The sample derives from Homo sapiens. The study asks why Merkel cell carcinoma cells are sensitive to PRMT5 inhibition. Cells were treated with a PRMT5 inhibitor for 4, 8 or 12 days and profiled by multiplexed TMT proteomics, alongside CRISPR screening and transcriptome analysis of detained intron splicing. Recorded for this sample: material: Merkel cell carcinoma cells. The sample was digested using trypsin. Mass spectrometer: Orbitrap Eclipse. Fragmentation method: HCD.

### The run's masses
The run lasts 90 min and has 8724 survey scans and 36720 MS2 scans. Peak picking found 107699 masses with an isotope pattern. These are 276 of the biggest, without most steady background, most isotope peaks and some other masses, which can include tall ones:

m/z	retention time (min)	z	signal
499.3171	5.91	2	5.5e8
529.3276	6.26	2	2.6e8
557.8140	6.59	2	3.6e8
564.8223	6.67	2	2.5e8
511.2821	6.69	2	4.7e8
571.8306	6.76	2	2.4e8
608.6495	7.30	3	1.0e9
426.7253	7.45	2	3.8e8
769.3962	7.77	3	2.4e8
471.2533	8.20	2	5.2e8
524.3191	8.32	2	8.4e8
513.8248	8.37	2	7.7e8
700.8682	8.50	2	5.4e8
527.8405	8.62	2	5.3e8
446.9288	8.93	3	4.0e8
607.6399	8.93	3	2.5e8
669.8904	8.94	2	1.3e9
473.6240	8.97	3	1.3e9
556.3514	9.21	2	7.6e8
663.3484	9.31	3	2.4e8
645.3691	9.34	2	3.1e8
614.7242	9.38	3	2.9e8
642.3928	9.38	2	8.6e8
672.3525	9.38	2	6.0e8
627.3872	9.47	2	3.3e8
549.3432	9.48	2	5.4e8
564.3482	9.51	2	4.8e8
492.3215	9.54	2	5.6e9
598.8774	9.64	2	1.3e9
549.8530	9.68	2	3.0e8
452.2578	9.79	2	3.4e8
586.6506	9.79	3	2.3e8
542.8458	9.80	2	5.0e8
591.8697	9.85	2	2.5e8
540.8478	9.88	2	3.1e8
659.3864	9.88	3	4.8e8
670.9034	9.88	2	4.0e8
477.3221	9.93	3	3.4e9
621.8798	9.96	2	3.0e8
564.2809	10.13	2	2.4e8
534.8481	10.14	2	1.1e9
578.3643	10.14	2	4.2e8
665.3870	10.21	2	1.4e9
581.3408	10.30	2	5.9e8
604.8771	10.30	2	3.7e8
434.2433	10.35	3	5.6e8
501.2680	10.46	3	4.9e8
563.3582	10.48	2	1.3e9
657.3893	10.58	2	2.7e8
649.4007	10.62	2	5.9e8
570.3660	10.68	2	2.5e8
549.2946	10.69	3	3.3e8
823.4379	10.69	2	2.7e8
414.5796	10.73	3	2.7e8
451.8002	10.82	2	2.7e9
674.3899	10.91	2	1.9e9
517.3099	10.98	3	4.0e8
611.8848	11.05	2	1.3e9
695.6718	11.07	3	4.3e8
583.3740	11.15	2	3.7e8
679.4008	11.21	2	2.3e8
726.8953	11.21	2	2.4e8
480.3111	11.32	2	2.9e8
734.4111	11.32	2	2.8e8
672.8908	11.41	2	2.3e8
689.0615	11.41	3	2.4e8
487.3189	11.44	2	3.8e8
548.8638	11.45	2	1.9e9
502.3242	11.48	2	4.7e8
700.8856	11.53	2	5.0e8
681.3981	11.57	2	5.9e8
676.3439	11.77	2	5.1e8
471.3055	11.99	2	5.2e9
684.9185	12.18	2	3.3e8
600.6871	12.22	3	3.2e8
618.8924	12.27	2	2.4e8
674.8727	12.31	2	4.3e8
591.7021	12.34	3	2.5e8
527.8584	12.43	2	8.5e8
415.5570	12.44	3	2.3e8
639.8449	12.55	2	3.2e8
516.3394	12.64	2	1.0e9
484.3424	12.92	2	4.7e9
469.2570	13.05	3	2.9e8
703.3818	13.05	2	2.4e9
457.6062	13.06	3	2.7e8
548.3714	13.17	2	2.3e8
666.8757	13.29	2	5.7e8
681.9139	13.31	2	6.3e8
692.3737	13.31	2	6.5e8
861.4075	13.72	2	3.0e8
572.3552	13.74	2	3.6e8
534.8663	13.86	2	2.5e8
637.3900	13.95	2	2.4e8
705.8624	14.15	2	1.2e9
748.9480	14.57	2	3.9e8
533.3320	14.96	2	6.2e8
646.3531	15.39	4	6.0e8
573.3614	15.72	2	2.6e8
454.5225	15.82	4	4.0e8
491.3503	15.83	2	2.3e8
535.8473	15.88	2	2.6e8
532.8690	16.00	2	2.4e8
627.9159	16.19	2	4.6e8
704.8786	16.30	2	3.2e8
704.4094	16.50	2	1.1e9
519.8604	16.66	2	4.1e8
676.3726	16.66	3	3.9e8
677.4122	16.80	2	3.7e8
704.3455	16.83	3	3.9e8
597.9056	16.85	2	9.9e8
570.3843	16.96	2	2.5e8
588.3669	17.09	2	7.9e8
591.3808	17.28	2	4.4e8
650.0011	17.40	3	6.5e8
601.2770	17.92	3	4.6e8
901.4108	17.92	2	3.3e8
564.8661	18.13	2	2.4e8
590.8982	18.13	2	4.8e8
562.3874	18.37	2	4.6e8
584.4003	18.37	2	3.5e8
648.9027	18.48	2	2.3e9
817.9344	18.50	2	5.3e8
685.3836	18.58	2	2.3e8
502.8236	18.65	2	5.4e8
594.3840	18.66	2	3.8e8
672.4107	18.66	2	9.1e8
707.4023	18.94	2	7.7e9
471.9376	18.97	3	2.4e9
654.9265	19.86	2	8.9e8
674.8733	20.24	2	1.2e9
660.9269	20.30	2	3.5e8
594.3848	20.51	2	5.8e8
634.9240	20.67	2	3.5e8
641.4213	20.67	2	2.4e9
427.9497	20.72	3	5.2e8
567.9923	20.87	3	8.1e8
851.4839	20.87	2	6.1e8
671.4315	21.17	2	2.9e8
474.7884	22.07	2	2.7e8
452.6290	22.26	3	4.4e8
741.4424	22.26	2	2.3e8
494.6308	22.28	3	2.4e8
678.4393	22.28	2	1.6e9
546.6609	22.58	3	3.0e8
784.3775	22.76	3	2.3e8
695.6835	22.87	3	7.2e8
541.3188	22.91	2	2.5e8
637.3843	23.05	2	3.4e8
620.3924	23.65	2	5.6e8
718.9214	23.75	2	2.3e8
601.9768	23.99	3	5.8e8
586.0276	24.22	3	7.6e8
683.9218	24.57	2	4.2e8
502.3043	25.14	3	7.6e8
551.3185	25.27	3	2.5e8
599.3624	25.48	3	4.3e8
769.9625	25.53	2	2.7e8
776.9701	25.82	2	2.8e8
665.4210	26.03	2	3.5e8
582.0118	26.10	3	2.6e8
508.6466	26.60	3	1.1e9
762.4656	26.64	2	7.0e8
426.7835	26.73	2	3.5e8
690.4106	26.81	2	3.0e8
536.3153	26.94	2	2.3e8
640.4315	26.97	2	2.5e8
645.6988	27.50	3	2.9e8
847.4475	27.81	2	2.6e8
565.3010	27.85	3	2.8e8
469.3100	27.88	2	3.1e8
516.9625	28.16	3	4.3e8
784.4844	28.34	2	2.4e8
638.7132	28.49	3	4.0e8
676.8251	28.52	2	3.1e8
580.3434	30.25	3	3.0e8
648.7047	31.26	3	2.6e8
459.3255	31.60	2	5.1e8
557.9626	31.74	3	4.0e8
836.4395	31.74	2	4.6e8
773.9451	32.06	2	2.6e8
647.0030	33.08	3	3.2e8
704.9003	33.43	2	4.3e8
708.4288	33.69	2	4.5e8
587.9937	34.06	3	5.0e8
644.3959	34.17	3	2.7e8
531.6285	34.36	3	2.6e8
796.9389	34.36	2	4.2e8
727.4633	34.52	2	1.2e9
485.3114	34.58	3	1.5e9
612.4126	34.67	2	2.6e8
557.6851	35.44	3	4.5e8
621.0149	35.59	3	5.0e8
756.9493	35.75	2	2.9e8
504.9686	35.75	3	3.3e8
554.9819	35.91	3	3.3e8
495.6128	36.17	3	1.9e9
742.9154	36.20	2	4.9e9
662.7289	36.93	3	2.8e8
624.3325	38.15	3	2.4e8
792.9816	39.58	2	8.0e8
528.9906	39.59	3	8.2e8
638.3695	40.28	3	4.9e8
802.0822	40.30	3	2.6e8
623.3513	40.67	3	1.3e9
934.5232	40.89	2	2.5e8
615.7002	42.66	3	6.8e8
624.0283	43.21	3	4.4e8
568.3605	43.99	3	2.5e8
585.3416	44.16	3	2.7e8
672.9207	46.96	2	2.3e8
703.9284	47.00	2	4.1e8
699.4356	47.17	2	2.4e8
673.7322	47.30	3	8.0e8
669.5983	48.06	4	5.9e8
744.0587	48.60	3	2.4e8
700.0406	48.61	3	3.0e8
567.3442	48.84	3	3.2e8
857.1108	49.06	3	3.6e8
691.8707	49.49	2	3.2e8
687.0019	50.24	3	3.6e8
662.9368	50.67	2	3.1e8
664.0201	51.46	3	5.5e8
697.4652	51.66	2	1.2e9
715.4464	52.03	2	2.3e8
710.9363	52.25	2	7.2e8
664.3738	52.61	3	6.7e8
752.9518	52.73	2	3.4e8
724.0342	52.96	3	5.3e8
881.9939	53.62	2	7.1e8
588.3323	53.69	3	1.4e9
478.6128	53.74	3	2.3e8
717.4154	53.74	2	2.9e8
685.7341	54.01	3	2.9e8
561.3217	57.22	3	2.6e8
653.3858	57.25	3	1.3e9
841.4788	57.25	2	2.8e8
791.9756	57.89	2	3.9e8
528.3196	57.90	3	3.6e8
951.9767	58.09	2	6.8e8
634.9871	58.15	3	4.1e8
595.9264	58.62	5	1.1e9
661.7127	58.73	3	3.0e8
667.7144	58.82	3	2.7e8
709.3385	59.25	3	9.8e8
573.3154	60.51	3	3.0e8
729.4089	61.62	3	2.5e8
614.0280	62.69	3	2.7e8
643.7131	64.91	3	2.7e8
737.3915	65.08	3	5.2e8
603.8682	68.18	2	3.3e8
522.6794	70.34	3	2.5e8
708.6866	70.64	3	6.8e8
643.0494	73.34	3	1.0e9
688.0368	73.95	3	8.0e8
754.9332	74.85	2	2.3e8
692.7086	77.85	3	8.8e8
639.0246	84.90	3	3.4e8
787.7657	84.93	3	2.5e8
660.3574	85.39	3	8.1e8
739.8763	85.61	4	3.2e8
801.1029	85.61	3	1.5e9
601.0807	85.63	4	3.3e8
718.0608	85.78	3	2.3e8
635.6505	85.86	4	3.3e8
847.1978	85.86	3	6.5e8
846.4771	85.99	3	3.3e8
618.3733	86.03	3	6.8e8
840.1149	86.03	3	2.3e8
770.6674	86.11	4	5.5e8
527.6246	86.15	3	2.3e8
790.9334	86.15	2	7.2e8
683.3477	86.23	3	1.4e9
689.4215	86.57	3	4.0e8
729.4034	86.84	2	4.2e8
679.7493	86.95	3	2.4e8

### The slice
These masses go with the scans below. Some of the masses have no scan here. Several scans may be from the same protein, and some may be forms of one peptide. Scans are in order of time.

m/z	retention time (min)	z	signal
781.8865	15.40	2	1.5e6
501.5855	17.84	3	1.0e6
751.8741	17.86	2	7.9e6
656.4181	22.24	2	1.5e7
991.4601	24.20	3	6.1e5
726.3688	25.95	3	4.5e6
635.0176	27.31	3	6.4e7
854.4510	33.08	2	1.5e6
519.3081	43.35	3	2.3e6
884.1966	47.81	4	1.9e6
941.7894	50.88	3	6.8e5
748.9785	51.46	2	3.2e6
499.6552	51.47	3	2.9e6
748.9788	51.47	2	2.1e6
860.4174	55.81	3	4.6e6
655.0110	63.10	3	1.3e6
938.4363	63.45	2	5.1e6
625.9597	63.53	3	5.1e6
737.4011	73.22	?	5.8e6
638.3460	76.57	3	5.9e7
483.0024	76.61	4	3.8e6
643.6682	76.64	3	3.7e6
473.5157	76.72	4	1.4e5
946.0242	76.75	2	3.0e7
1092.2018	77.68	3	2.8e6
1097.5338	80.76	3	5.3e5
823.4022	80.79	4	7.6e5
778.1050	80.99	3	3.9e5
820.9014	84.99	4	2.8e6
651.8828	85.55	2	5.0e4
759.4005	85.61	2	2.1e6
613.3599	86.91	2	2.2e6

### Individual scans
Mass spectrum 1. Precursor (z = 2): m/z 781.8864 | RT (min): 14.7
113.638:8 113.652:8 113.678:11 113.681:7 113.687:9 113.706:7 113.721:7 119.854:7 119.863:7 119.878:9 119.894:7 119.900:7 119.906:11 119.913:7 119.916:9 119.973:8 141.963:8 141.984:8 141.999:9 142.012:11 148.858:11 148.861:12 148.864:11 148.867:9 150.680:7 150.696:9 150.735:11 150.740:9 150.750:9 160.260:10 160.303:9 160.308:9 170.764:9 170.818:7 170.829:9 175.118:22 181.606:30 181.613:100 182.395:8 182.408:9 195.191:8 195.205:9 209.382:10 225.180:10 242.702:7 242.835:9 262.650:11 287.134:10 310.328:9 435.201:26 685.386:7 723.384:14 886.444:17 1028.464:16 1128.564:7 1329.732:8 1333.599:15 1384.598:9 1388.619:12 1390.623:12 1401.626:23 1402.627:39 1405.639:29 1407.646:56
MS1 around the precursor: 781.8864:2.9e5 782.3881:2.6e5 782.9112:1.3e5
Fragment assignments:
- y3, 435.201
- y1, 175.118
- b5, 886.444
- y8, 1028.464
- b4, 723.384
- y2-NH3, 287.134
- b7, 1128.564
Possible sequences:
1) (tmtpro)-TETSYLEMER - 0.90
Source protein: Histone-lysine N-methyltransferase SETD2 (SETD2, Q9BYW2)

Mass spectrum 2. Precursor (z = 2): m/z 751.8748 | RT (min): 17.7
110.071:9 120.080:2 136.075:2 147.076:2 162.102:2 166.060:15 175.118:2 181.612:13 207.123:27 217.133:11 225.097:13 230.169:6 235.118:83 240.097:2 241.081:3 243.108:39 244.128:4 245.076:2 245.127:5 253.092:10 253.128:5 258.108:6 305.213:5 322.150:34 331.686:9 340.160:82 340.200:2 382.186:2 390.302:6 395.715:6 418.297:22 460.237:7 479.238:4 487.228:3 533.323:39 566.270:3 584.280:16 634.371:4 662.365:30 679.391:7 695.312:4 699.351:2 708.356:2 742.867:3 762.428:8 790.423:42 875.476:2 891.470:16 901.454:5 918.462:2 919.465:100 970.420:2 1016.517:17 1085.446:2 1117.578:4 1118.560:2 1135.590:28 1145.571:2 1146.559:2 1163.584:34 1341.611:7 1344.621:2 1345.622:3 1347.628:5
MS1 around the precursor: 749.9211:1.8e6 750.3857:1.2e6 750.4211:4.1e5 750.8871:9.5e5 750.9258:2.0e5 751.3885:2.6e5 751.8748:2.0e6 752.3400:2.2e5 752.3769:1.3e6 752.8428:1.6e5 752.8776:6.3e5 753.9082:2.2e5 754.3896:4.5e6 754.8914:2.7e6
Fragment assignments:
- b5, 919.465
- internal PH, 235.118
- y3, 340.160
- b4, 790.423
- y2, 243.108
- b2, 533.323
- y3-H2O, 322.150
- b7, 1163.584
- b3, 662.365
- a7, 1135.590
- internal PH-CO, 207.123
- b1, 418.297
- b6, 1016.517
- y5, 584.280
- a5, 891.470
- y2-H2O, 225.097
- internal PF-CO, 217.133
- imm. H, 110.071
- a4, 762.428
- a1, 390.302
- internal EQ, 258.108
- cleaved tag, 305.213
- internal PF, 245.127
- b5-H2O, 901.454
- y6-H2O, 695.312
- internal PFPH, 479.238
- a3, 634.371
- y4, 487.228
- precursor-H2O²⁺, 742.867
- y5-H2O, 566.270
- imm. F, 120.080
- b7-H2O, 1145.571
- internal FPH, 382.186
- b9²⁺, 699.351
- y8, 970.420
- y9, 1085.446
- internal DE, 245.076
- b7-NH3, 1146.559
- internal EQ-H2O, 240.097
Possible sequences:
1) (tmtpro)-LDEQEPFPHS - 0.99
Source protein: Glutamyl-tRNA(Gln) amidotransferase subunit C, mitochondrial (GATC, O43716)

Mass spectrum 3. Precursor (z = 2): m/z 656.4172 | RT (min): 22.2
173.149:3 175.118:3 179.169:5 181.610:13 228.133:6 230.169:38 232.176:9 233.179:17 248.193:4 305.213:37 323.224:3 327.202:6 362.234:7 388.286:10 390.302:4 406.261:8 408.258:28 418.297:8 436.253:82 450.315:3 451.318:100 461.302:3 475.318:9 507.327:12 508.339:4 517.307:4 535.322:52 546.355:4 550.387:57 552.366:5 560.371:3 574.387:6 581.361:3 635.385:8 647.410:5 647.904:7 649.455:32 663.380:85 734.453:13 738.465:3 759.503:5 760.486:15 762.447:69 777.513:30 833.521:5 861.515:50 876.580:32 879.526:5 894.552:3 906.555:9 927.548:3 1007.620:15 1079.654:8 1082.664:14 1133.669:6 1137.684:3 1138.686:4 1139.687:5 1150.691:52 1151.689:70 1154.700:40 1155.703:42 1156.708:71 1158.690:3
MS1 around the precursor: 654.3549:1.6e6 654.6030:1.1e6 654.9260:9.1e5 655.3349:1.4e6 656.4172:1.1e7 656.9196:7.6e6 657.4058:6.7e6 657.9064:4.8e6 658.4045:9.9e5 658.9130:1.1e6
Fragment assignments:
- y1, 451.318
- b1, 436.253
- b2, 535.322
- b6, 861.515
- cleaved tag, 305.213
- y6, 876.580
- y5, 777.513
- a1, 408.258
- y5-NH3, 760.486
- a2, 507.327
- precursor-NH3²⁺, 647.904
- internal LGG, 228.133
- internal VLGG, 327.202
- precursor-H2O²⁺, 647.410
- a6, 833.521
- b2-H2O, 517.307
- y2, 508.339
Possible sequences:
1) (tmtpro)-MVVLGGK(tmtpro) - 0.75
Source protein: Kelch-like protein 6 (KLHL6, Q8WZ60), if the peptide is right

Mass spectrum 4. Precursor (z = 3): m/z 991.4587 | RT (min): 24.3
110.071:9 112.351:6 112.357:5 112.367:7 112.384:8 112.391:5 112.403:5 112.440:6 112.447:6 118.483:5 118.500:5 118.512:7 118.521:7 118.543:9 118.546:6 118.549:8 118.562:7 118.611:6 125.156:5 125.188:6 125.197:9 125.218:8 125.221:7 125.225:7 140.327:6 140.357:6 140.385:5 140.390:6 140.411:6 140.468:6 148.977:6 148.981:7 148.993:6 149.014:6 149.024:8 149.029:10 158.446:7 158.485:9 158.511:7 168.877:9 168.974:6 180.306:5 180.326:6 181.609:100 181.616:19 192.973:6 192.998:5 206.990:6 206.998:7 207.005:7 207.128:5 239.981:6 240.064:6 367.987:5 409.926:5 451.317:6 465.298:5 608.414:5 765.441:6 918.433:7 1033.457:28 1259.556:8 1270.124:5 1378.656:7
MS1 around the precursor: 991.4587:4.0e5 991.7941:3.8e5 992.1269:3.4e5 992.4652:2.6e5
Fragment assignments:
- b6, 1033.457
- imm. H, 110.071
- b8, 1259.556
- b5, 918.433
- y9, 1378.656
- y4, 765.441
- y1, 451.317
Possible sequences:
1) (tmtpro)-MGDFYDPEHPTPEEEENEAK(tmtpro) - 0.90
Source protein: Histone-lysine N-methyltransferase SETD2 (SETD2, Q9BYW2)

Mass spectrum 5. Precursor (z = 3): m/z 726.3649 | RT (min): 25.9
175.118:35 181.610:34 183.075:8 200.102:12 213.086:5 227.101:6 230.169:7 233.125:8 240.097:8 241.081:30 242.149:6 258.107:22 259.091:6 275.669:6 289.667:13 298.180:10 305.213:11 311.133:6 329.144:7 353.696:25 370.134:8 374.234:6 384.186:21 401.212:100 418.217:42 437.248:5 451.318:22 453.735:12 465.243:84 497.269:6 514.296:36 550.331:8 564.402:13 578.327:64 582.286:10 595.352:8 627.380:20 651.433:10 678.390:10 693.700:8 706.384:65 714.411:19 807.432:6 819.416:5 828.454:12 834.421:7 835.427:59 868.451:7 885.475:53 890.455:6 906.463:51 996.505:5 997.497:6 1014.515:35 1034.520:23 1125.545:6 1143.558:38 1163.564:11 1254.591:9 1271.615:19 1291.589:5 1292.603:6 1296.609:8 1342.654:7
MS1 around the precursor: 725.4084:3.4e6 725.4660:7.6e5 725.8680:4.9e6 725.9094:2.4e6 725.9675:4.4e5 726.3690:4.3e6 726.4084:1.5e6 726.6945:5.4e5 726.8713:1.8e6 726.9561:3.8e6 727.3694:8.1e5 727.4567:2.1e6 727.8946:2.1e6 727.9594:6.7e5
Fragment assignments:
- y3, 401.212
- b1, 465.243
- b3, 706.384
- b2, 578.327
- b4, 835.427
- y8, 885.475
- b5, 906.463
- y10, 1143.558
- y4, 514.296
- y1, 175.118
- y9, 1014.515
- internal EE-H2O, 241.081
- b6, 1034.520
- internal QE, 258.107
- y3-NH3, 384.186
- y5, 627.380
- y6, 714.411
- y11, 1271.615
- y7, 828.454
- internal AQ, 200.102
- b7, 1163.564
- cleaved tag, 305.213
- a3, 678.390
- y11-NH3, 1254.591
- a2, 550.331
- internal QE-H2O, 240.097
- y12, 1342.654
- internal QEA, 329.144
- y8-NH3, 868.451
- internal LQ, 242.149
- y10-H2O, 1125.545
- y4-NH3, 497.269
- internal QEA-H2O, 311.133
- a4, 807.432
- b8, 1292.603
- internal PE, 227.101
- internal EE, 259.091
- y9-NH3, 997.497
- a1, 437.248
- y9-H2O, 996.505
Possible sequences:
1) (tmtpro)-C(cam)LQEAQEEGNSILPER - 0.99
Source protein: Histone-lysine N-methyltransferase SETD2 (SETD2, Q9BYW2)

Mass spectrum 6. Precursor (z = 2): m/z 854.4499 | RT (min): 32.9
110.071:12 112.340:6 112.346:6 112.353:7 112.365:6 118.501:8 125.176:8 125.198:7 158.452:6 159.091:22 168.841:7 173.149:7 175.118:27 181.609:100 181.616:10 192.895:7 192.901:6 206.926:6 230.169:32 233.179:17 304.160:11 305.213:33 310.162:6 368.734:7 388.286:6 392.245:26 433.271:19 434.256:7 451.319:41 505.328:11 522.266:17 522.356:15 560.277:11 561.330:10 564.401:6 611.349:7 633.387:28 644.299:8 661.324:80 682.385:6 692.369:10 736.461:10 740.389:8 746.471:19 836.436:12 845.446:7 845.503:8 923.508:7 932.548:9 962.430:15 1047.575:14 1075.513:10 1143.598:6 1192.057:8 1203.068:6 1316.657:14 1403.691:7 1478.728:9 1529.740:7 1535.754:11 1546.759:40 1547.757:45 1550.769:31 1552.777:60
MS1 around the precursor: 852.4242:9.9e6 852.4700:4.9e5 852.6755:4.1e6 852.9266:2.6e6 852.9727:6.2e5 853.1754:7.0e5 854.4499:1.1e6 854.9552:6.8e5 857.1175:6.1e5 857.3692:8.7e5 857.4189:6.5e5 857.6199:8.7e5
Fragment assignments:
- y6, 661.324
- cleaved tag, 305.213
- b3, 633.387
- y1, 175.118
- b1, 392.245
- imm. W, 159.091
- b4, 746.471
- y8, 962.430
- y11, 1316.657
- b6, 1047.575
- y2, 304.160
- y5, 560.277
- b2, 505.328
- y9, 1075.513
- b5, 932.548
- y6-NH3, 644.299
- precursor-H2O²⁺, 845.446
Possible sequences:
1) (tmtpro)-SLQLWDTAGQER - 0.99
Source protein: Ras-related protein Rab-34 (RAB34, Q9BZG1)

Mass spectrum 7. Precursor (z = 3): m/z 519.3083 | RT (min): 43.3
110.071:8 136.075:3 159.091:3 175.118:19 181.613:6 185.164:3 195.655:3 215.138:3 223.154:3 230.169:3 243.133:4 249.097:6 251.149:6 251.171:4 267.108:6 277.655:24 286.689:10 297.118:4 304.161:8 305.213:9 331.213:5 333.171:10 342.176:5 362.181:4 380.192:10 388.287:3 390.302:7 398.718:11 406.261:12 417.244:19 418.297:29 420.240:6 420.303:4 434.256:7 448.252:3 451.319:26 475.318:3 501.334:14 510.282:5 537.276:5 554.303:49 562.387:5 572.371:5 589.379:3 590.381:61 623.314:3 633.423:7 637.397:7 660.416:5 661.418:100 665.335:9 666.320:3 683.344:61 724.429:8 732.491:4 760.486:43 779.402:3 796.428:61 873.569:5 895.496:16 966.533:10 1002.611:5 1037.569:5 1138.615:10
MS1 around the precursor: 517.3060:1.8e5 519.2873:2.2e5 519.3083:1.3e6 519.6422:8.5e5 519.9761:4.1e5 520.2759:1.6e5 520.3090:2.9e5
Fragment assignments:
- b4, 661.418
- y6, 796.428
- b3, 590.381
- y5, 683.344
- y4, 554.303
- b5, 760.486
- b1, 418.297
- y4²⁺, 277.655
- y3, 417.244
- y1, 175.118
- y7, 895.496
- b2-H2O, 501.334
- y6²⁺, 398.718
- y10, 1138.615
- internal IEH, 380.192
- y8, 966.533
- y5-H2O²⁺, 333.171
- cleaved tag, 305.213
- y5-H2O, 665.335
- y2, 304.161
- imm. H, 110.071
- a4, 633.423
- a1, 390.302
- internal HL, 251.149
- internal EH, 267.108
- internal EH-H2O, 249.097
- y9-H2O²⁺, 510.282
- b3-H2O, 572.371
- y9, 1037.569
- y5²⁺, 342.176
- y4-NH3, 537.276
- b7, 1002.611
- b6, 873.569
- a3, 562.387
- internal IEH-H2O, 362.181
- a5, 732.491
- internal IE, 243.133
- internal IE-CO, 215.138
- y7²⁺, 448.252
- y5-NH3, 666.320
- internal HL-CO, 223.154
- y6-NH3, 779.402
Possible sequences:
1) (tmtpro)-ITAAVIEHLER - 0.99
Source protein: Glutamyl-tRNA(Gln) amidotransferase subunit C, mitochondrial (GATC, O43716)

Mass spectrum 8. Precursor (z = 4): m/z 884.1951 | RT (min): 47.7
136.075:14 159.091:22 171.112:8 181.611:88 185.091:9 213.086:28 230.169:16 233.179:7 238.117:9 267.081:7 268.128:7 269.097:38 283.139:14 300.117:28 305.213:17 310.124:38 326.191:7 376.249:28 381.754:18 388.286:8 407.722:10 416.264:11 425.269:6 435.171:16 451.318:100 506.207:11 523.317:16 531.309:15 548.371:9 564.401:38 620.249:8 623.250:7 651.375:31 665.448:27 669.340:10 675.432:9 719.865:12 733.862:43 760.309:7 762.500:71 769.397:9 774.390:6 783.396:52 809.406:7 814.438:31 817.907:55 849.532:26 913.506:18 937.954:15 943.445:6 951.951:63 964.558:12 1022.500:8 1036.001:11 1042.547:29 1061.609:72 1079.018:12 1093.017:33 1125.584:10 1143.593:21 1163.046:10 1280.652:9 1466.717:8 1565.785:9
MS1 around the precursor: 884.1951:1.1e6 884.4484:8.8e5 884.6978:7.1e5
Fragment assignments: no ion series assigned
Possible sequences: not identified

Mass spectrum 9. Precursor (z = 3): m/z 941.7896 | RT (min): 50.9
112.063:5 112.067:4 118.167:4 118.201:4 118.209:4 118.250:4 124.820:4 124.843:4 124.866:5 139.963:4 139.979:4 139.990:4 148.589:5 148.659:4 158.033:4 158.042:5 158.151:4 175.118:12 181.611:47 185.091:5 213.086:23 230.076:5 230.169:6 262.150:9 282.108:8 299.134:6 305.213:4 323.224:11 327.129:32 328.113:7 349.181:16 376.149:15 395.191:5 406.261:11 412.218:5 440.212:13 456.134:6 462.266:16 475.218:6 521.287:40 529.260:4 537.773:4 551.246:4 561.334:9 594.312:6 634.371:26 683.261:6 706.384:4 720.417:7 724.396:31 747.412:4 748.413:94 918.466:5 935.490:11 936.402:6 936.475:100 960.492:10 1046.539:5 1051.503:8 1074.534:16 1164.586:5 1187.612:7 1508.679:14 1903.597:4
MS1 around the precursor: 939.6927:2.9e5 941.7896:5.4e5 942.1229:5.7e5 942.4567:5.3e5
Fragment assignments:
- y8, 936.475
- b4, 748.413
- b2, 521.287
- internal NPD, 327.129
- y6, 724.396
- b3, 634.371
- internal PD, 213.086
- y4, 462.266
- y3, 349.181
- b7, 1074.534
- internal PN(deam)Y, 376.149
- y14, 1508.679
- internal DLNP, 440.212
- y1, 175.118
- b1, 406.261
- b6, 960.492
- y5, 561.334
- y2, 262.150
- y9, 1051.503
- internal DPN(deam), 328.113
- b8, 1187.612
- a4, 720.417
- internal PN(deam)YV, 475.218
- y8-H2O, 918.466
- internal PD-CO, 185.091
- y10, 1164.586
- a7, 1046.539
- internal DN, 230.076
- y6-H2O, 706.384
- cleaved tag, 305.213
Possible sequences:
1) (tmtpro)-TDLNPDNLQGGDDLDPN(deam)YVLSSR - 0.99
Source protein: Creatine kinase B-type (CKB, P12277)

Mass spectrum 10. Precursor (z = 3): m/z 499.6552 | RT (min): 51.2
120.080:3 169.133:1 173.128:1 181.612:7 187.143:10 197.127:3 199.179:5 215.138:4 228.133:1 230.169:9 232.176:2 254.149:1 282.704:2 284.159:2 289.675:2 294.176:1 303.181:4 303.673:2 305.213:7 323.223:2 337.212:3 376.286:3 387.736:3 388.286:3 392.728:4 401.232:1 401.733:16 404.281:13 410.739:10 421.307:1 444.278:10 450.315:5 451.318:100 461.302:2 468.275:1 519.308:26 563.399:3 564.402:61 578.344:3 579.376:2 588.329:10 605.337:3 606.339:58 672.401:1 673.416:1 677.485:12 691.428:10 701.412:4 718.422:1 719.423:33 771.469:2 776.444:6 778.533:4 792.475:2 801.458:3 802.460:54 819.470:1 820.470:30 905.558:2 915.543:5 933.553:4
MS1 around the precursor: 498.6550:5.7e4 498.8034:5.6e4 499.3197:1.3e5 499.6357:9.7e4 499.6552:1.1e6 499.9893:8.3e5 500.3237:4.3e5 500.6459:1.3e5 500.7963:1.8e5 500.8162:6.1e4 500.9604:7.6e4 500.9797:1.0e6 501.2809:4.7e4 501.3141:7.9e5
Fragment assignments:
- y1, 451.318
- y2, 564.402
- b3, 606.339
- b5-H2O, 802.460
- b4, 719.423
- b5, 820.470
- b2, 519.308
- b1, 404.281
- y3, 677.485
- b3-H2O, 588.329
- internal LT-CO, 187.143
- a4, 691.428
- cleaved tag, 305.213
- b6-H2O, 915.543
- b4-H2O, 701.412
- b6, 933.553
- y4, 778.533
- internal LT, 215.138
- internal LT-H2O, 197.127
- a1, 376.286
- a3, 578.344
- a5, 792.475
- y2²⁺, 282.704
- a6, 905.558
Possible sequences:
1) (tmtpro)-VDSLTLLK(tmtpro) - 0.99
Source protein: Histone-lysine N-methyltransferase SETD2 (SETD2, Q9BYW2)

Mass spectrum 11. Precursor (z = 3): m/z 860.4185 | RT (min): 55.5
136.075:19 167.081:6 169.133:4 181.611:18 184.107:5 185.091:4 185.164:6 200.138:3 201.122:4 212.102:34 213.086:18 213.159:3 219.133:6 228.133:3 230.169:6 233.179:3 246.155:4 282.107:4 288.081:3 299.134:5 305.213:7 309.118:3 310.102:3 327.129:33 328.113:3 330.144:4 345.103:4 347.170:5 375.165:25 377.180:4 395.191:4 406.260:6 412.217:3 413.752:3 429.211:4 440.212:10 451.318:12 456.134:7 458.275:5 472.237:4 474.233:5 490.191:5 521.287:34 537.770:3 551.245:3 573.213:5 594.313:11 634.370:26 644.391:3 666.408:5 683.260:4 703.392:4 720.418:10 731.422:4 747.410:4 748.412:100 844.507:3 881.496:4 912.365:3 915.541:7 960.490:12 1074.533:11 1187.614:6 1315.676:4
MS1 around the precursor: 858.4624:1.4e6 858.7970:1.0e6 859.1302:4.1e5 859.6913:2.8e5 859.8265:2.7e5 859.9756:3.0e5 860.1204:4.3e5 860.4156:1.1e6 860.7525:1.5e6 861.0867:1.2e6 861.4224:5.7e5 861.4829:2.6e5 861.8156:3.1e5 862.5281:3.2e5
Compared with scan 9, the neutral mass is about 244.11 Da lighter. The peaks in common include that scan's b1, b2, b3, b4, b6, b7 and b8.
Fragment assignments:
- b4, 748.412
- b2, 521.287
- internal NPD, 327.129
- b3, 634.370
- internal PNY, 375.165
- imm. Y, 136.075
- b6, 960.490
- b7, 1074.533
- internal DLNP, 440.212
- a4, 720.418
- cleaved tag, 305.213
- b8, 1187.614
- y2, 219.133
- b1, 406.260
- internal DPNY, 490.191
- internal PNYV, 474.233
- b9, 1315.676
- y2-H2O, 201.122
- internal GGDD, 345.103
- internal NYV, 377.180
- internal GDD, 288.081
Possible sequences:
1) (tmtpro)-TDLNPDNLQGGDDLDPNYVLS - 0.90
Source protein: Creatine kinase B-type (CKB, P12277)

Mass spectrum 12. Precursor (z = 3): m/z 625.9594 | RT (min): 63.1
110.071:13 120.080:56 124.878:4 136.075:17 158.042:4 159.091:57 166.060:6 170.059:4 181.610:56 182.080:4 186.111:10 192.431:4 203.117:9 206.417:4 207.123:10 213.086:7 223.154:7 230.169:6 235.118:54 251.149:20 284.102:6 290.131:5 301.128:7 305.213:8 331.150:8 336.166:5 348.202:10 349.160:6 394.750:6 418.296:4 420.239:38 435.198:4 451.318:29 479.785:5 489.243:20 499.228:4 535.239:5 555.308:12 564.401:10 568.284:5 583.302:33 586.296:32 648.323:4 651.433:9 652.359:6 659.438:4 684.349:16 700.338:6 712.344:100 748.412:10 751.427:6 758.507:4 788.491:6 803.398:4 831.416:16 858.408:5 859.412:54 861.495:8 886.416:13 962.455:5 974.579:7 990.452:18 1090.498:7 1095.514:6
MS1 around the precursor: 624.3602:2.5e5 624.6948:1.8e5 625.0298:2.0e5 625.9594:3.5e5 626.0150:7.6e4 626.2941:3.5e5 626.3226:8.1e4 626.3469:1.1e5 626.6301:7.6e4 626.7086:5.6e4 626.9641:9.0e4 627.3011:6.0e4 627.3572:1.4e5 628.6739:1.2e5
Fragment assignments:
- b3, 712.344
- imm. W, 159.091
- imm. F, 120.080
- b4, 859.412
- internal PH, 235.118
- b1, 420.239
- b2, 583.302
- y5, 586.296
- internal HL, 251.149
- y4, 489.243
- b5, 990.452
- imm. Y, 136.075
- a4, 831.416
- a3, 684.349
- imm. H, 110.071
- y7, 886.416
- a2, 555.308
- internal PH-CO, 207.123
- internal PHL, 348.202
- cleaved tag, 305.213
- internal WN, 301.128
- internal HL-CO, 223.154
- internal NPH, 349.160
- y6, 700.338
- a5, 962.455
- internal WNPH, 535.239
- y1, 182.080
- y7-NH3²⁺, 435.198
Possible sequences:
1) (tmtpro)-DYEFMWNPHLGY - 0.99
Source protein: Creatine kinase B-type (CKB, P12277)

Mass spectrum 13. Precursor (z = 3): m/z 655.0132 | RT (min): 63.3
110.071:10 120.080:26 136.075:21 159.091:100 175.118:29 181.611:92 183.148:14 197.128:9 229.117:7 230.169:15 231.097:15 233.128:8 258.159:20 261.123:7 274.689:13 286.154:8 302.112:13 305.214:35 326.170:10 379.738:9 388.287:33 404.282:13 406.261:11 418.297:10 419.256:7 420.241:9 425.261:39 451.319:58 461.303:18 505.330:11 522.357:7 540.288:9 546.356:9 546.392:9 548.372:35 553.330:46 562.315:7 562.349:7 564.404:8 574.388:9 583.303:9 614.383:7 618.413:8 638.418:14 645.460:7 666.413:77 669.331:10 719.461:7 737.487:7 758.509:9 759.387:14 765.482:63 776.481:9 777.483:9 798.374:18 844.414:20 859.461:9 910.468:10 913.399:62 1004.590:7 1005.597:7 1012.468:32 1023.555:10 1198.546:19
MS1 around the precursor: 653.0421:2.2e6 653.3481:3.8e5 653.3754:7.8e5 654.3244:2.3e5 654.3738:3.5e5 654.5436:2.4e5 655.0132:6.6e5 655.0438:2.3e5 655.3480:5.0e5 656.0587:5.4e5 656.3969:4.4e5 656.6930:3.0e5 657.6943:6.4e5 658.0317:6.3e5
Fragment assignments:
- imm. W, 159.091
- b3, 666.413
- b4, 765.482
- y7, 913.399
- b2, 553.330
- y3, 425.261
- cleaved tag, 305.214
- y8, 1012.468
- y1, 175.118
- imm. F, 120.080
- internal VW-CO, 258.159
- y9, 1198.546
- y6, 798.374
- a3, 638.418
- b1, 406.261
- imm. H, 110.071
- y5, 669.331
- y4, 540.288
- internal VW, 286.154
- a4, 737.487
Possible sequences:
1) (tmtpro)-TFLVWVN(deam)EEDHLR - 0.99
Source protein: Creatine kinase B-type (CKB, P12277)

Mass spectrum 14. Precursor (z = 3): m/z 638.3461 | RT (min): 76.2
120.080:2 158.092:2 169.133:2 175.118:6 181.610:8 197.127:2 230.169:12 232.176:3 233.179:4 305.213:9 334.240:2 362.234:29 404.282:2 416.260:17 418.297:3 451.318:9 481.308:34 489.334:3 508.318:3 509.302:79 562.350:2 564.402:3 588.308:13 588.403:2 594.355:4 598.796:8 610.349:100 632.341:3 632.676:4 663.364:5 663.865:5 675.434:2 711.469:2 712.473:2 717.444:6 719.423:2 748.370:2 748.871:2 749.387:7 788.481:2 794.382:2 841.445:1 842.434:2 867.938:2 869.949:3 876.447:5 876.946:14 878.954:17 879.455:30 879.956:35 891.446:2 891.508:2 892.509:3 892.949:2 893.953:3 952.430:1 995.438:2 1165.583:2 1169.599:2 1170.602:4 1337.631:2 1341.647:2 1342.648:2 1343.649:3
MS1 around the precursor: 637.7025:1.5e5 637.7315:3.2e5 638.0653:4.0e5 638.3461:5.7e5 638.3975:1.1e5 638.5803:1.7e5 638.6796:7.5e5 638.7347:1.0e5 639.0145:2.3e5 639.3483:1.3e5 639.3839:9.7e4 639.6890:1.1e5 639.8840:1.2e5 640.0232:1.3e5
Fragment assignments:
- y4, 416.260
- y6, 588.308
- cleaved tag, 305.213
- y12²⁺, 598.796
- b4, 717.444
- y1, 175.118
- precursor-H2O³⁺ isotope, 632.676
- b2, 489.334
- b1, 418.297
- precursor-H2O³⁺, 632.341
- b5, 788.481
- b3, 588.403
- y10-NH3, 995.438
- y15²⁺ isotope, 748.871
- y15²⁺, 748.370
- y1-NH3, 158.092
Possible sequences:
1) (tmtpro)-LAVEALSSLDGDLAGR plus a sodium ion in place of a proton (+21.982 Da), site not determined - 0.40
Source protein: Creatine kinase B-type (CKB, P12277), if the peptide is right

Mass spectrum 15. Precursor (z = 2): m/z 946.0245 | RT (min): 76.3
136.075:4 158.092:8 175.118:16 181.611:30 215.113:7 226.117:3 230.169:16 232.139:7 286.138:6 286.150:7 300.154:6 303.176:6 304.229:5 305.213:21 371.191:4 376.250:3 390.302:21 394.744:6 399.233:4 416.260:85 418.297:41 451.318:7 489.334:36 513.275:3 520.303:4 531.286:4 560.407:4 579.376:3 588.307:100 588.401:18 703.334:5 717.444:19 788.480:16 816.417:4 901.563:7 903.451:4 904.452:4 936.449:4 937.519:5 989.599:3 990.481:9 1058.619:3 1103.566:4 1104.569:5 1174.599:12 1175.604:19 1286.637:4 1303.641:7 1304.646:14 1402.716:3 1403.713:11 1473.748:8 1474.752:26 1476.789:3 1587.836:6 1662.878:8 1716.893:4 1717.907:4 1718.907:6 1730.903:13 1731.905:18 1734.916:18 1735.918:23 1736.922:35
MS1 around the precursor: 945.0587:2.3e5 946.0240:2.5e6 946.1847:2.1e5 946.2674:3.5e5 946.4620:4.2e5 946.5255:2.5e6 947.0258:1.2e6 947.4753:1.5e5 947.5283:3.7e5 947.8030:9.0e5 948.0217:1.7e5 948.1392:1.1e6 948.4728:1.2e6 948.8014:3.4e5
Fragment assignments:
- y6, 588.307
- y4, 416.260
- b1, 418.297
- b2, 489.334
- cleaved tag, 305.213
- a1, 390.302
- b4, 717.444
- b3, 588.401
- b5, 788.480
- y1, 175.118
- y12, 1174.599
- y10, 990.481
- y15, 1473.748
- y1-NH3, 158.092
- y2-NH3, 215.113
- y13, 1303.641
- y3-NH3, 286.150
- y2, 232.139
- b6, 901.563
- internal LDG, 286.138
- internal AVE, 300.154
- y3, 303.176
- y7, 703.334
- y9 isotope, 904.452
- a3, 560.407
- y9, 903.451
- y5, 531.286
- y4-NH3, 399.233
- internal AVEA, 371.191
- y11, 1103.566
- y8, 816.417
- y14, 1402.716
- y5-H2O, 513.275
Possible sequences:
1) (tmtpro)-LAVEALSSLDGDLAGR - 0.99
Source protein: Creatine kinase B-type (CKB, P12277)

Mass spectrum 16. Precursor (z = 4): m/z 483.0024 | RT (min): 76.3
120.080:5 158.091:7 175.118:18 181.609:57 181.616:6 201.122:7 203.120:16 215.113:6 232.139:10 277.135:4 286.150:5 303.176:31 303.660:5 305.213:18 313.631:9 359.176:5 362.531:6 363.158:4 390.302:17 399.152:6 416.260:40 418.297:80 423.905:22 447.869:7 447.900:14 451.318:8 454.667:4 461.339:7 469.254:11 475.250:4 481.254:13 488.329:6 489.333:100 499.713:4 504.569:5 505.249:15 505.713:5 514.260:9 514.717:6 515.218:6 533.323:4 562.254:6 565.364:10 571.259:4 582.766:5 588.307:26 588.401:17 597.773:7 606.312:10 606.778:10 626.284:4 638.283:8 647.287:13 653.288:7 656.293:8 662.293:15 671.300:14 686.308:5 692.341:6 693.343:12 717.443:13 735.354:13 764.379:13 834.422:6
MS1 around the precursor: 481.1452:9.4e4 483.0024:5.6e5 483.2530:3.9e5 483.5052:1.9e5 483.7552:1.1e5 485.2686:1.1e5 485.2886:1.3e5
Against scan 15, the neutral mass is about 37.95 Da heavier. The peaks in common include that scan's b2, b3, b4, y1, y2, y3, y4 and y6.
Fragment assignments:
- b2, 489.333
- b1, 418.297
- y4, 416.260
- y3, 303.176
- y6, 588.307
- cleaved tag, 305.213
- y1, 175.118
- a1, 390.302
- b3, 588.401
- y13-H2O²⁺, 662.293
- y13²⁺, 671.300
- b4, 717.443
- y12²⁺, 606.778
- y2, 232.139
- y5-NH3, 514.260
- a2, 461.339
- internal LS, 201.122
- y12-H2O²⁺, 597.773
- y1-NH3, 158.091
- y2-NH3, 215.113
- y10²⁺ isotope, 515.218
- y11-H2O²⁺, 562.254
- y10²⁺, 514.717
- y3-NH3, 286.150
- y10-H2O²⁺, 505.713
- y11²⁺, 571.259
Possible sequences:
1) (tmtpro)-LAVEALSSLDGDLAGR and a calcium ion in place of two protons (+37.947 Da), position not fixed by the fragments - 0.90
Source protein: Creatine kinase B-type (CKB, P12277)

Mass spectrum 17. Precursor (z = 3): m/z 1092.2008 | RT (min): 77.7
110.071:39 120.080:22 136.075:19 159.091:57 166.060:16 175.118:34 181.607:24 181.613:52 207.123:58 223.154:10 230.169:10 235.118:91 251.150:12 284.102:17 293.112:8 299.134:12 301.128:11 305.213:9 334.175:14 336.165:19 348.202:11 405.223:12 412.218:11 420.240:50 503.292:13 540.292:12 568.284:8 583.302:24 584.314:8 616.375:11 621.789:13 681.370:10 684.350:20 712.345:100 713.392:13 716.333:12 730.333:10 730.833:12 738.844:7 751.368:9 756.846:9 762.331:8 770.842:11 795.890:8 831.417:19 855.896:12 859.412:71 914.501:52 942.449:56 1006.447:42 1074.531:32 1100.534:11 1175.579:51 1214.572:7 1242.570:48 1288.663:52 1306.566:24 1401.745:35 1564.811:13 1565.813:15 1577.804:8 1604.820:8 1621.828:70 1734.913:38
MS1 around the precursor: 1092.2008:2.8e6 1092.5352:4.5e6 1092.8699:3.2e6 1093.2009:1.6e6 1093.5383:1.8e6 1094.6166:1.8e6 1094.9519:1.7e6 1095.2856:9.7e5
Compared with scan 12, this peptide measures about 1398.72 Da heavier. Shared peaks include scan 12's b1, b2, b3 and b4.
Fragment assignments:
- b3, 712.345
- internal PH, 235.118
- b4, 859.412
- y15, 1621.828
- internal PH-CO, 207.123
- imm. W, 159.091
- b5-CH4SO, 942.449
- y9, 914.501
- y12, 1288.663
- y11, 1175.579
- b1, 420.240
- b7-CH4SO, 1242.570
- b5, 1006.447
- imm. H, 110.071
- y16, 1734.913
- y13, 1401.745
- y1, 175.118
- y10, 1074.531
- b2, 583.302
- b7, 1306.566
- imm. F, 120.080
- a3, 684.350
- imm. Y, 136.075
- a4, 831.417
- y14 isotope, 1565.813
- internal LGY, 334.175
- y5, 503.292
- y7-NH3, 713.392
- y14, 1564.811
- internal PHLG, 405.223
- b11²⁺, 855.896
- internal HL, 251.150
- internal PSN, 299.134
- internal PSNL, 412.218
- y6, 616.375
- internal PHL, 348.202
- b9²⁺, 770.842
- internal WN, 301.128
- internal HL-CO, 223.154
- internal PHLGYI, 681.370
- cleaved tag, 305.213
- internal PHLGY, 568.284
- b9-NH3²⁺, 762.331
- internal YE, 293.112
Possible sequences:
1) (tmtpro)-DYEFM(ox)WNPHLGYILTC(cam)PSNLGTGLR - 0.99
Source protein: Creatine kinase B-type (CKB, P12277)

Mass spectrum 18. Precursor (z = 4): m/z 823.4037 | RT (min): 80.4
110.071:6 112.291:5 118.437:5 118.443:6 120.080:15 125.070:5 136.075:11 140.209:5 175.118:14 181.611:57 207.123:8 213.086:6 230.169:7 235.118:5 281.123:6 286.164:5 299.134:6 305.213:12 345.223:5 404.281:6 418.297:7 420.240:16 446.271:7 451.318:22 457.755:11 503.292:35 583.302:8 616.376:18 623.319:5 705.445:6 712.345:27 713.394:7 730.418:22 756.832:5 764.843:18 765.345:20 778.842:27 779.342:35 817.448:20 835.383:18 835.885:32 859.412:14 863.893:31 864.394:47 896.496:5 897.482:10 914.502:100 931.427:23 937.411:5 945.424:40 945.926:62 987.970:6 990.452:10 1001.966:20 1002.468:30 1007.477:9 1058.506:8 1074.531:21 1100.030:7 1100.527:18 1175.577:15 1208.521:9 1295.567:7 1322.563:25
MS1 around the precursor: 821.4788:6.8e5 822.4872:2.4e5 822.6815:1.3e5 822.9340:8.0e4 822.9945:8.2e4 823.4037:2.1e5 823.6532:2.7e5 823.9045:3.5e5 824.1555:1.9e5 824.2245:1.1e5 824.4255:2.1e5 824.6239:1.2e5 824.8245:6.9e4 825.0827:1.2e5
Against scan 17, the neutral mass is about 16.01 Da heavier. Recurring here: scan 17's b3, b4, y1, y5, y6, y9, y10 and y11. Shifted by that mass, divided by the ion's charge: that scan's b7 to 1322.563, b9²⁺ to 778.842, b11²⁺ to 863.893.
Fragment assignments:
- y9, 914.502
- b12²⁺ isotope, 945.926
- b11²⁺ isotope, 864.394
- b12²⁺, 945.424
- y5, 503.292
- b9²⁺ isotope, 779.342
- b10²⁺ isotope, 835.885
- b11²⁺, 863.893
- b13²⁺ isotope, 1002.468
- b9²⁺, 778.842
- b3, 712.345
- b7, 1322.563
- y7, 730.418
- y10, 1074.531
- y8, 817.448
- b13²⁺, 1001.966
- b10²⁺, 835.383
- y6, 616.376
- b15-NH3²⁺, 1100.527
- b1, 420.240
- imm. F, 120.080
- y11, 1175.577
- b4, 859.412
- y1, 175.118
- cleaved tag, 305.213
- y9²⁺, 457.755
- imm. Y, 136.075
- b5, 990.452
- y9-NH3, 897.482
- b6, 1208.521
- internal PH-CO, 207.123
- b14²⁺, 1058.506
- b2, 583.302
- y4, 446.271
- y7-NH3, 713.394
- b15-H2O²⁺, 1100.030
- internal PSN-H2O, 281.123
- internal PSN, 299.134
- imm. H, 110.071
- internal PH, 235.118
- y3, 345.223
- y9-H2O, 896.496
Possible sequences:
1) (tmtpro)-DYEFMW(diox)NPHLGYILTC(cam)PSNLGTGLR - 0.90
Source protein: Creatine kinase B-type (CKB, P12277)

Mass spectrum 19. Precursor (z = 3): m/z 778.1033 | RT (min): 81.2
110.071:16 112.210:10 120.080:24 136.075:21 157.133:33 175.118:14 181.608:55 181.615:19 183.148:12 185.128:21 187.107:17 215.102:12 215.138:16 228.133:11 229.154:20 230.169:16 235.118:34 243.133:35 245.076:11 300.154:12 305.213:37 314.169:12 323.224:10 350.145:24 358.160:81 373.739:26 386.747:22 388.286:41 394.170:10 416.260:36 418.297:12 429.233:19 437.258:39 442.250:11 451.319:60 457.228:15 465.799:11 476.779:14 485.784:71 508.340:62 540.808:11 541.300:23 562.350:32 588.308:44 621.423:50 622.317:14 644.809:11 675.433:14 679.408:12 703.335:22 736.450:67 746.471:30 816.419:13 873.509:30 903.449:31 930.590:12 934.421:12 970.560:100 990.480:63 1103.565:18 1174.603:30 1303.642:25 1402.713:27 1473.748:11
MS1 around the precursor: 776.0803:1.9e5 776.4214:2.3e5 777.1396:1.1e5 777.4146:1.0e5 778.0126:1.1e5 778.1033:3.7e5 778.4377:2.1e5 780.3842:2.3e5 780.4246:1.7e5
Against scan 15, this peptide measures about 441.25 Da heavier. The peaks in common include scan 15's y8, y9, y10, y11, y12, y13, y14 and y15. Moved by the same mass: scan 15's b2 to 930.590 (b6 here).
Fragment assignments:
- y10, 990.480
- y6, 588.308
- cleaved tag, 305.213
- y4, 416.260
- a2, 157.133
- y9, 903.449
- b4, 746.471
- y12, 1174.603
- y14, 1402.713
- b4²⁺, 373.739
- y13, 1303.642
- y7, 703.335
- b2, 185.128
- y11, 1103.565
- y1, 175.118
- internal IEK(tmtpro), 675.433
- y8, 816.419
- b6, 930.590
- b3, 314.169
- internal AVE, 300.154
- y15, 1473.748
- b6²⁺, 465.799
Possible sequences:
1) AIEK(tmtpro)LAVEALSSLDGDLAGR - 0.99
Source protein: Creatine kinase B-type (CKB, P12277)

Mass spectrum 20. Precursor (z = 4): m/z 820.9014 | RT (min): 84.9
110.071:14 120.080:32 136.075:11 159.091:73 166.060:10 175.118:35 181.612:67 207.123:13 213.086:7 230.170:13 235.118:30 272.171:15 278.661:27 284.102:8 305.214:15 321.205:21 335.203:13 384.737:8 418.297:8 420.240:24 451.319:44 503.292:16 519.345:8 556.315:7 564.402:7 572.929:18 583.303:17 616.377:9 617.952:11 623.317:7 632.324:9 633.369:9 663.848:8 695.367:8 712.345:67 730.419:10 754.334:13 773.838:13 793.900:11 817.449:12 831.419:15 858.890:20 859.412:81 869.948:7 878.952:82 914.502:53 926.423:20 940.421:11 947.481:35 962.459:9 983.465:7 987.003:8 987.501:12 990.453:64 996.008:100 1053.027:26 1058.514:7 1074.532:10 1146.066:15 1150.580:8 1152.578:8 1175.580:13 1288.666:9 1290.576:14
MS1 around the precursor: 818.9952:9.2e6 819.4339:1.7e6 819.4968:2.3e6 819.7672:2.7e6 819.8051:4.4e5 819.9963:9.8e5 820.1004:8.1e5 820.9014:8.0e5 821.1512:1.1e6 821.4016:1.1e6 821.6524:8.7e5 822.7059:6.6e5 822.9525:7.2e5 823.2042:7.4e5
Fragment assignments: no ion series assigned
Possible sequences: no reliable match

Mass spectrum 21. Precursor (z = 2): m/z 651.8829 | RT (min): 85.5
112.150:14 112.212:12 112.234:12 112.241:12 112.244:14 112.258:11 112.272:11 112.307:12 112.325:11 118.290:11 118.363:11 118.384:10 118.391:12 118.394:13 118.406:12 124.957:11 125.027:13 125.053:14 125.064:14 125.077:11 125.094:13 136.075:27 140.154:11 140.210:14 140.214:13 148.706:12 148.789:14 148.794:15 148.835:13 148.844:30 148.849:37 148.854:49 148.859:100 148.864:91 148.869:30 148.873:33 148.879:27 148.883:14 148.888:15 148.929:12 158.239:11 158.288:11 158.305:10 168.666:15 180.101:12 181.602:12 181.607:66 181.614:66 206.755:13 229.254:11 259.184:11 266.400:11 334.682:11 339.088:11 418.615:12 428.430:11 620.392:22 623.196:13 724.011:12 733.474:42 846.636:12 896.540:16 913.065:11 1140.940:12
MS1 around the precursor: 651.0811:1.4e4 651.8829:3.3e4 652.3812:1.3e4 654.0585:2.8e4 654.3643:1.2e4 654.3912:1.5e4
Fragment assignments: no ion series assigned
Possible sequences: no reliable match

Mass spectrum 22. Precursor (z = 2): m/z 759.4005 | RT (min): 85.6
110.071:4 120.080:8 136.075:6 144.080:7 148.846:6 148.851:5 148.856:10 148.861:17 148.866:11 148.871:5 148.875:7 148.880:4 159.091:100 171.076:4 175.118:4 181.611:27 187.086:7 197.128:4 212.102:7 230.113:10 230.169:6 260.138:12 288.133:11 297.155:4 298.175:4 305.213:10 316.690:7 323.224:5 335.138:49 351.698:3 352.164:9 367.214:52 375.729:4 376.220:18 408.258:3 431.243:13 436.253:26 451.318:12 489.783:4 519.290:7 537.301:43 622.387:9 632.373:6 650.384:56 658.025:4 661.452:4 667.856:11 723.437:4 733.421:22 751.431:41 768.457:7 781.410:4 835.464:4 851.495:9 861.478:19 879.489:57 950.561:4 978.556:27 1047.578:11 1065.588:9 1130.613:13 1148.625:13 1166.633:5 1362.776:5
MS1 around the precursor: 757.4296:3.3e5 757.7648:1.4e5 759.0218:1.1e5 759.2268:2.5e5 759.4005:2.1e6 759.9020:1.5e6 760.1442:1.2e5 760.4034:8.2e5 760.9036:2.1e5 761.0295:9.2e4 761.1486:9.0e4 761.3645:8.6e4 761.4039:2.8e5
Fragment assignments:
- imm. W, 159.091
- b5, 879.489
- b3, 650.384
- b2, 537.301
- b4, 751.431
- b6, 978.556
- b1, 436.253
- b4-H2O, 733.421
- b5-H2O, 861.478
- b8-H2O, 1148.625
- internal TW-CO, 260.138
- internal TW, 288.133
- b7-H2O, 1047.578
- cleaved tag, 305.213
- internal TQ, 230.113
- b7, 1065.588
- a5, 851.495
- y2, 352.164
- a3, 622.387
- imm. F, 120.080
- b2-H2O, 519.290
- internal TQ-H2O, 212.102
- b3-H2O, 632.373
- b8, 1166.633
- a6, 950.561
- a4, 723.437
- a1, 408.258
Possible sequences:
1) (tmtpro)-MTLTQVSTWF - 0.99
Source protein: Iroquois-class homeodomain protein IRX-5 (IRX5, P78411) (or a close relative)

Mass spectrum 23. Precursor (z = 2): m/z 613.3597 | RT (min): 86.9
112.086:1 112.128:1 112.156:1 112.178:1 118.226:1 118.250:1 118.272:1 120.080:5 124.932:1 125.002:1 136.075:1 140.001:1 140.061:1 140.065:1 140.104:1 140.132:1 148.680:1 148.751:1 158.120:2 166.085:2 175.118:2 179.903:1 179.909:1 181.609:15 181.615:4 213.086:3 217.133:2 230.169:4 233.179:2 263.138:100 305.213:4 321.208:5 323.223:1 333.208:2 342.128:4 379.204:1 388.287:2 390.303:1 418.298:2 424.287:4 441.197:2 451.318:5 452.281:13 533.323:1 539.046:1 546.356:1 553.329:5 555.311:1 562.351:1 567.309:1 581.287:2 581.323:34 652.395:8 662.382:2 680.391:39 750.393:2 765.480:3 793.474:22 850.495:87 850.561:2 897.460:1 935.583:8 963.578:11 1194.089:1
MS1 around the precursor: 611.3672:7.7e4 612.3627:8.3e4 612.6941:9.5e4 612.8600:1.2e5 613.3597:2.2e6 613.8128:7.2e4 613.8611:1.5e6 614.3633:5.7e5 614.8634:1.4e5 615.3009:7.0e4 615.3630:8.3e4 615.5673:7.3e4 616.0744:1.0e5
Fragment assignments:
- y2, 263.138
- b5, 850.495
- b3, 680.391
- b2, 581.323
- b4, 793.474
- b1, 452.281
- b6, 963.578
- a3, 652.395
- a6, 935.583
- a2, 553.329
- imm. F, 120.080
- cleaved tag, 305.213
- a1, 424.287
- a4, 765.480
- b3-H2O, 662.382
- y1, 166.085
Possible sequences:
1) (tmtpro)-FEVLGIPF - 0.99
Source protein: Ras-related protein Rab-34 (RAB34, Q9BZG1)

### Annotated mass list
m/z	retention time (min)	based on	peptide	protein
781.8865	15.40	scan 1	(tmtpro)-TETSYLEMER	SETD2
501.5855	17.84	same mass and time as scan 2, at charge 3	(tmtpro)-LDEQEPFPHS	GATC
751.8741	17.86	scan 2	(tmtpro)-LDEQEPFPHS	GATC
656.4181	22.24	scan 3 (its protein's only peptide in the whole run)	(tmtpro)-MVVLGGK(tmtpro) (uncertain)	KLHL6, if the peptide is right (rests on one peptide)
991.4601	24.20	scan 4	(tmtpro)-MGDFYDPEHPTPEEEENEAK(tmtpro)	SETD2
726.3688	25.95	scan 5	(tmtpro)-C(cam)LQEAQEEGNSILPER	SETD2
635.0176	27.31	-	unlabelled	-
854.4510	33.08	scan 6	(tmtpro)-SLQLWDTAGQER	RAB34
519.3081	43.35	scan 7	(tmtpro)-ITAAVIEHLER	GATC
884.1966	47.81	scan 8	unlabelled	-
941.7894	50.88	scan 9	(tmtpro)-TDLNPDNLQGGDDLDPN(deam)YVLSSR	CKB
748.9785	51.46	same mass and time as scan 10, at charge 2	(tmtpro)-VDSLTLLK(tmtpro)	SETD2
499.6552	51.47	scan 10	(tmtpro)-VDSLTLLK(tmtpro)	SETD2
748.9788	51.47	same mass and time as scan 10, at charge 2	(tmtpro)-VDSLTLLK(tmtpro)	SETD2
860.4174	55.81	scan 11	(tmtpro)-TDLNPDNLQGGDDLDPNYVLS	CKB
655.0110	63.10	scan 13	(tmtpro)-TFLVWVN(deam)EEDHLR	CKB
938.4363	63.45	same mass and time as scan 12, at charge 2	(tmtpro)-DYEFMWNPHLGY	CKB
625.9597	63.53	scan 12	(tmtpro)-DYEFMWNPHLGY	CKB
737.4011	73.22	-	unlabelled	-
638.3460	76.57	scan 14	(tmtpro)-LAVEALSSLDGDLAGR plus a sodium ion in place of a proton (+21.982 Da), site not determined (only a guess)	CKB, if the peptide is right
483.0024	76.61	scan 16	(tmtpro)-LAVEALSSLDGDLAGR with a calcium ion in place of two protons (+37.947 Da) (unlocalised)	CKB
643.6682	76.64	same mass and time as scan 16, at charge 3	(tmtpro)-LAVEALSSLDGDLAGR + a calcium ion in place of two protons (+37.947 Da) (site open)	CKB
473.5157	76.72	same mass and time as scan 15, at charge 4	(tmtpro)-LAVEALSSLDGDLAGR	CKB
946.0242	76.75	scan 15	(tmtpro)-LAVEALSSLDGDLAGR	CKB
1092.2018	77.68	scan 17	(tmtpro)-DYEFM(ox)WNPHLGYILTC(cam)PSNLGTGLR	CKB
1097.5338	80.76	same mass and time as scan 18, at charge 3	(tmtpro)-DYEFMW(diox)NPHLGYILTC(cam)PSNLGTGLR	CKB
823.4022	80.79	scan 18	(tmtpro)-DYEFMW(diox)NPHLGYILTC(cam)PSNLGTGLR	CKB
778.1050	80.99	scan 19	AIEK(tmtpro)LAVEALSSLDGDLAGR	CKB
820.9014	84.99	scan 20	unlabelled	-
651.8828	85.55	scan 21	unlabelled	-
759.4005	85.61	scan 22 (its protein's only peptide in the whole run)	(tmtpro)-MTLTQVSTWF	IRX5 (or a close relative) (rests on one peptide)
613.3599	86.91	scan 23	(tmtpro)-FEVLGIPF	RAB34

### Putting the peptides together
- Scans 1, 4, 5 and 10: 4 peptides of Histone-lysine N-methyltransferase SETD2 (SETD2, Q9BYW2). These scans cover residues 12-31, 497-506, 892-899 and 958-973 of its 2564 residues.
- Scans 2 and 7: 2 peptides of Glutamyl-tRNA(Gln) amidotransferase subunit C, mitochondrial (GATC, O43716). These scans cover residues 32-42 and 127-136 of its 136 residues.
- Scans 6 and 23: 2 peptides of Ras-related protein Rab-34 (RAB34, Q9BZG1). These scans cover residues 94-113 of its 259 residues.
- Scans 9, 11, 12, 13, 15, 16, 17, 18 and 19: 7 peptides of Creatine kinase B-type (CKB, P12277). These scans cover residues 108-130, 153-172, 224-236 and 268-292 of its 381 residues. Scan 14 may belong here too.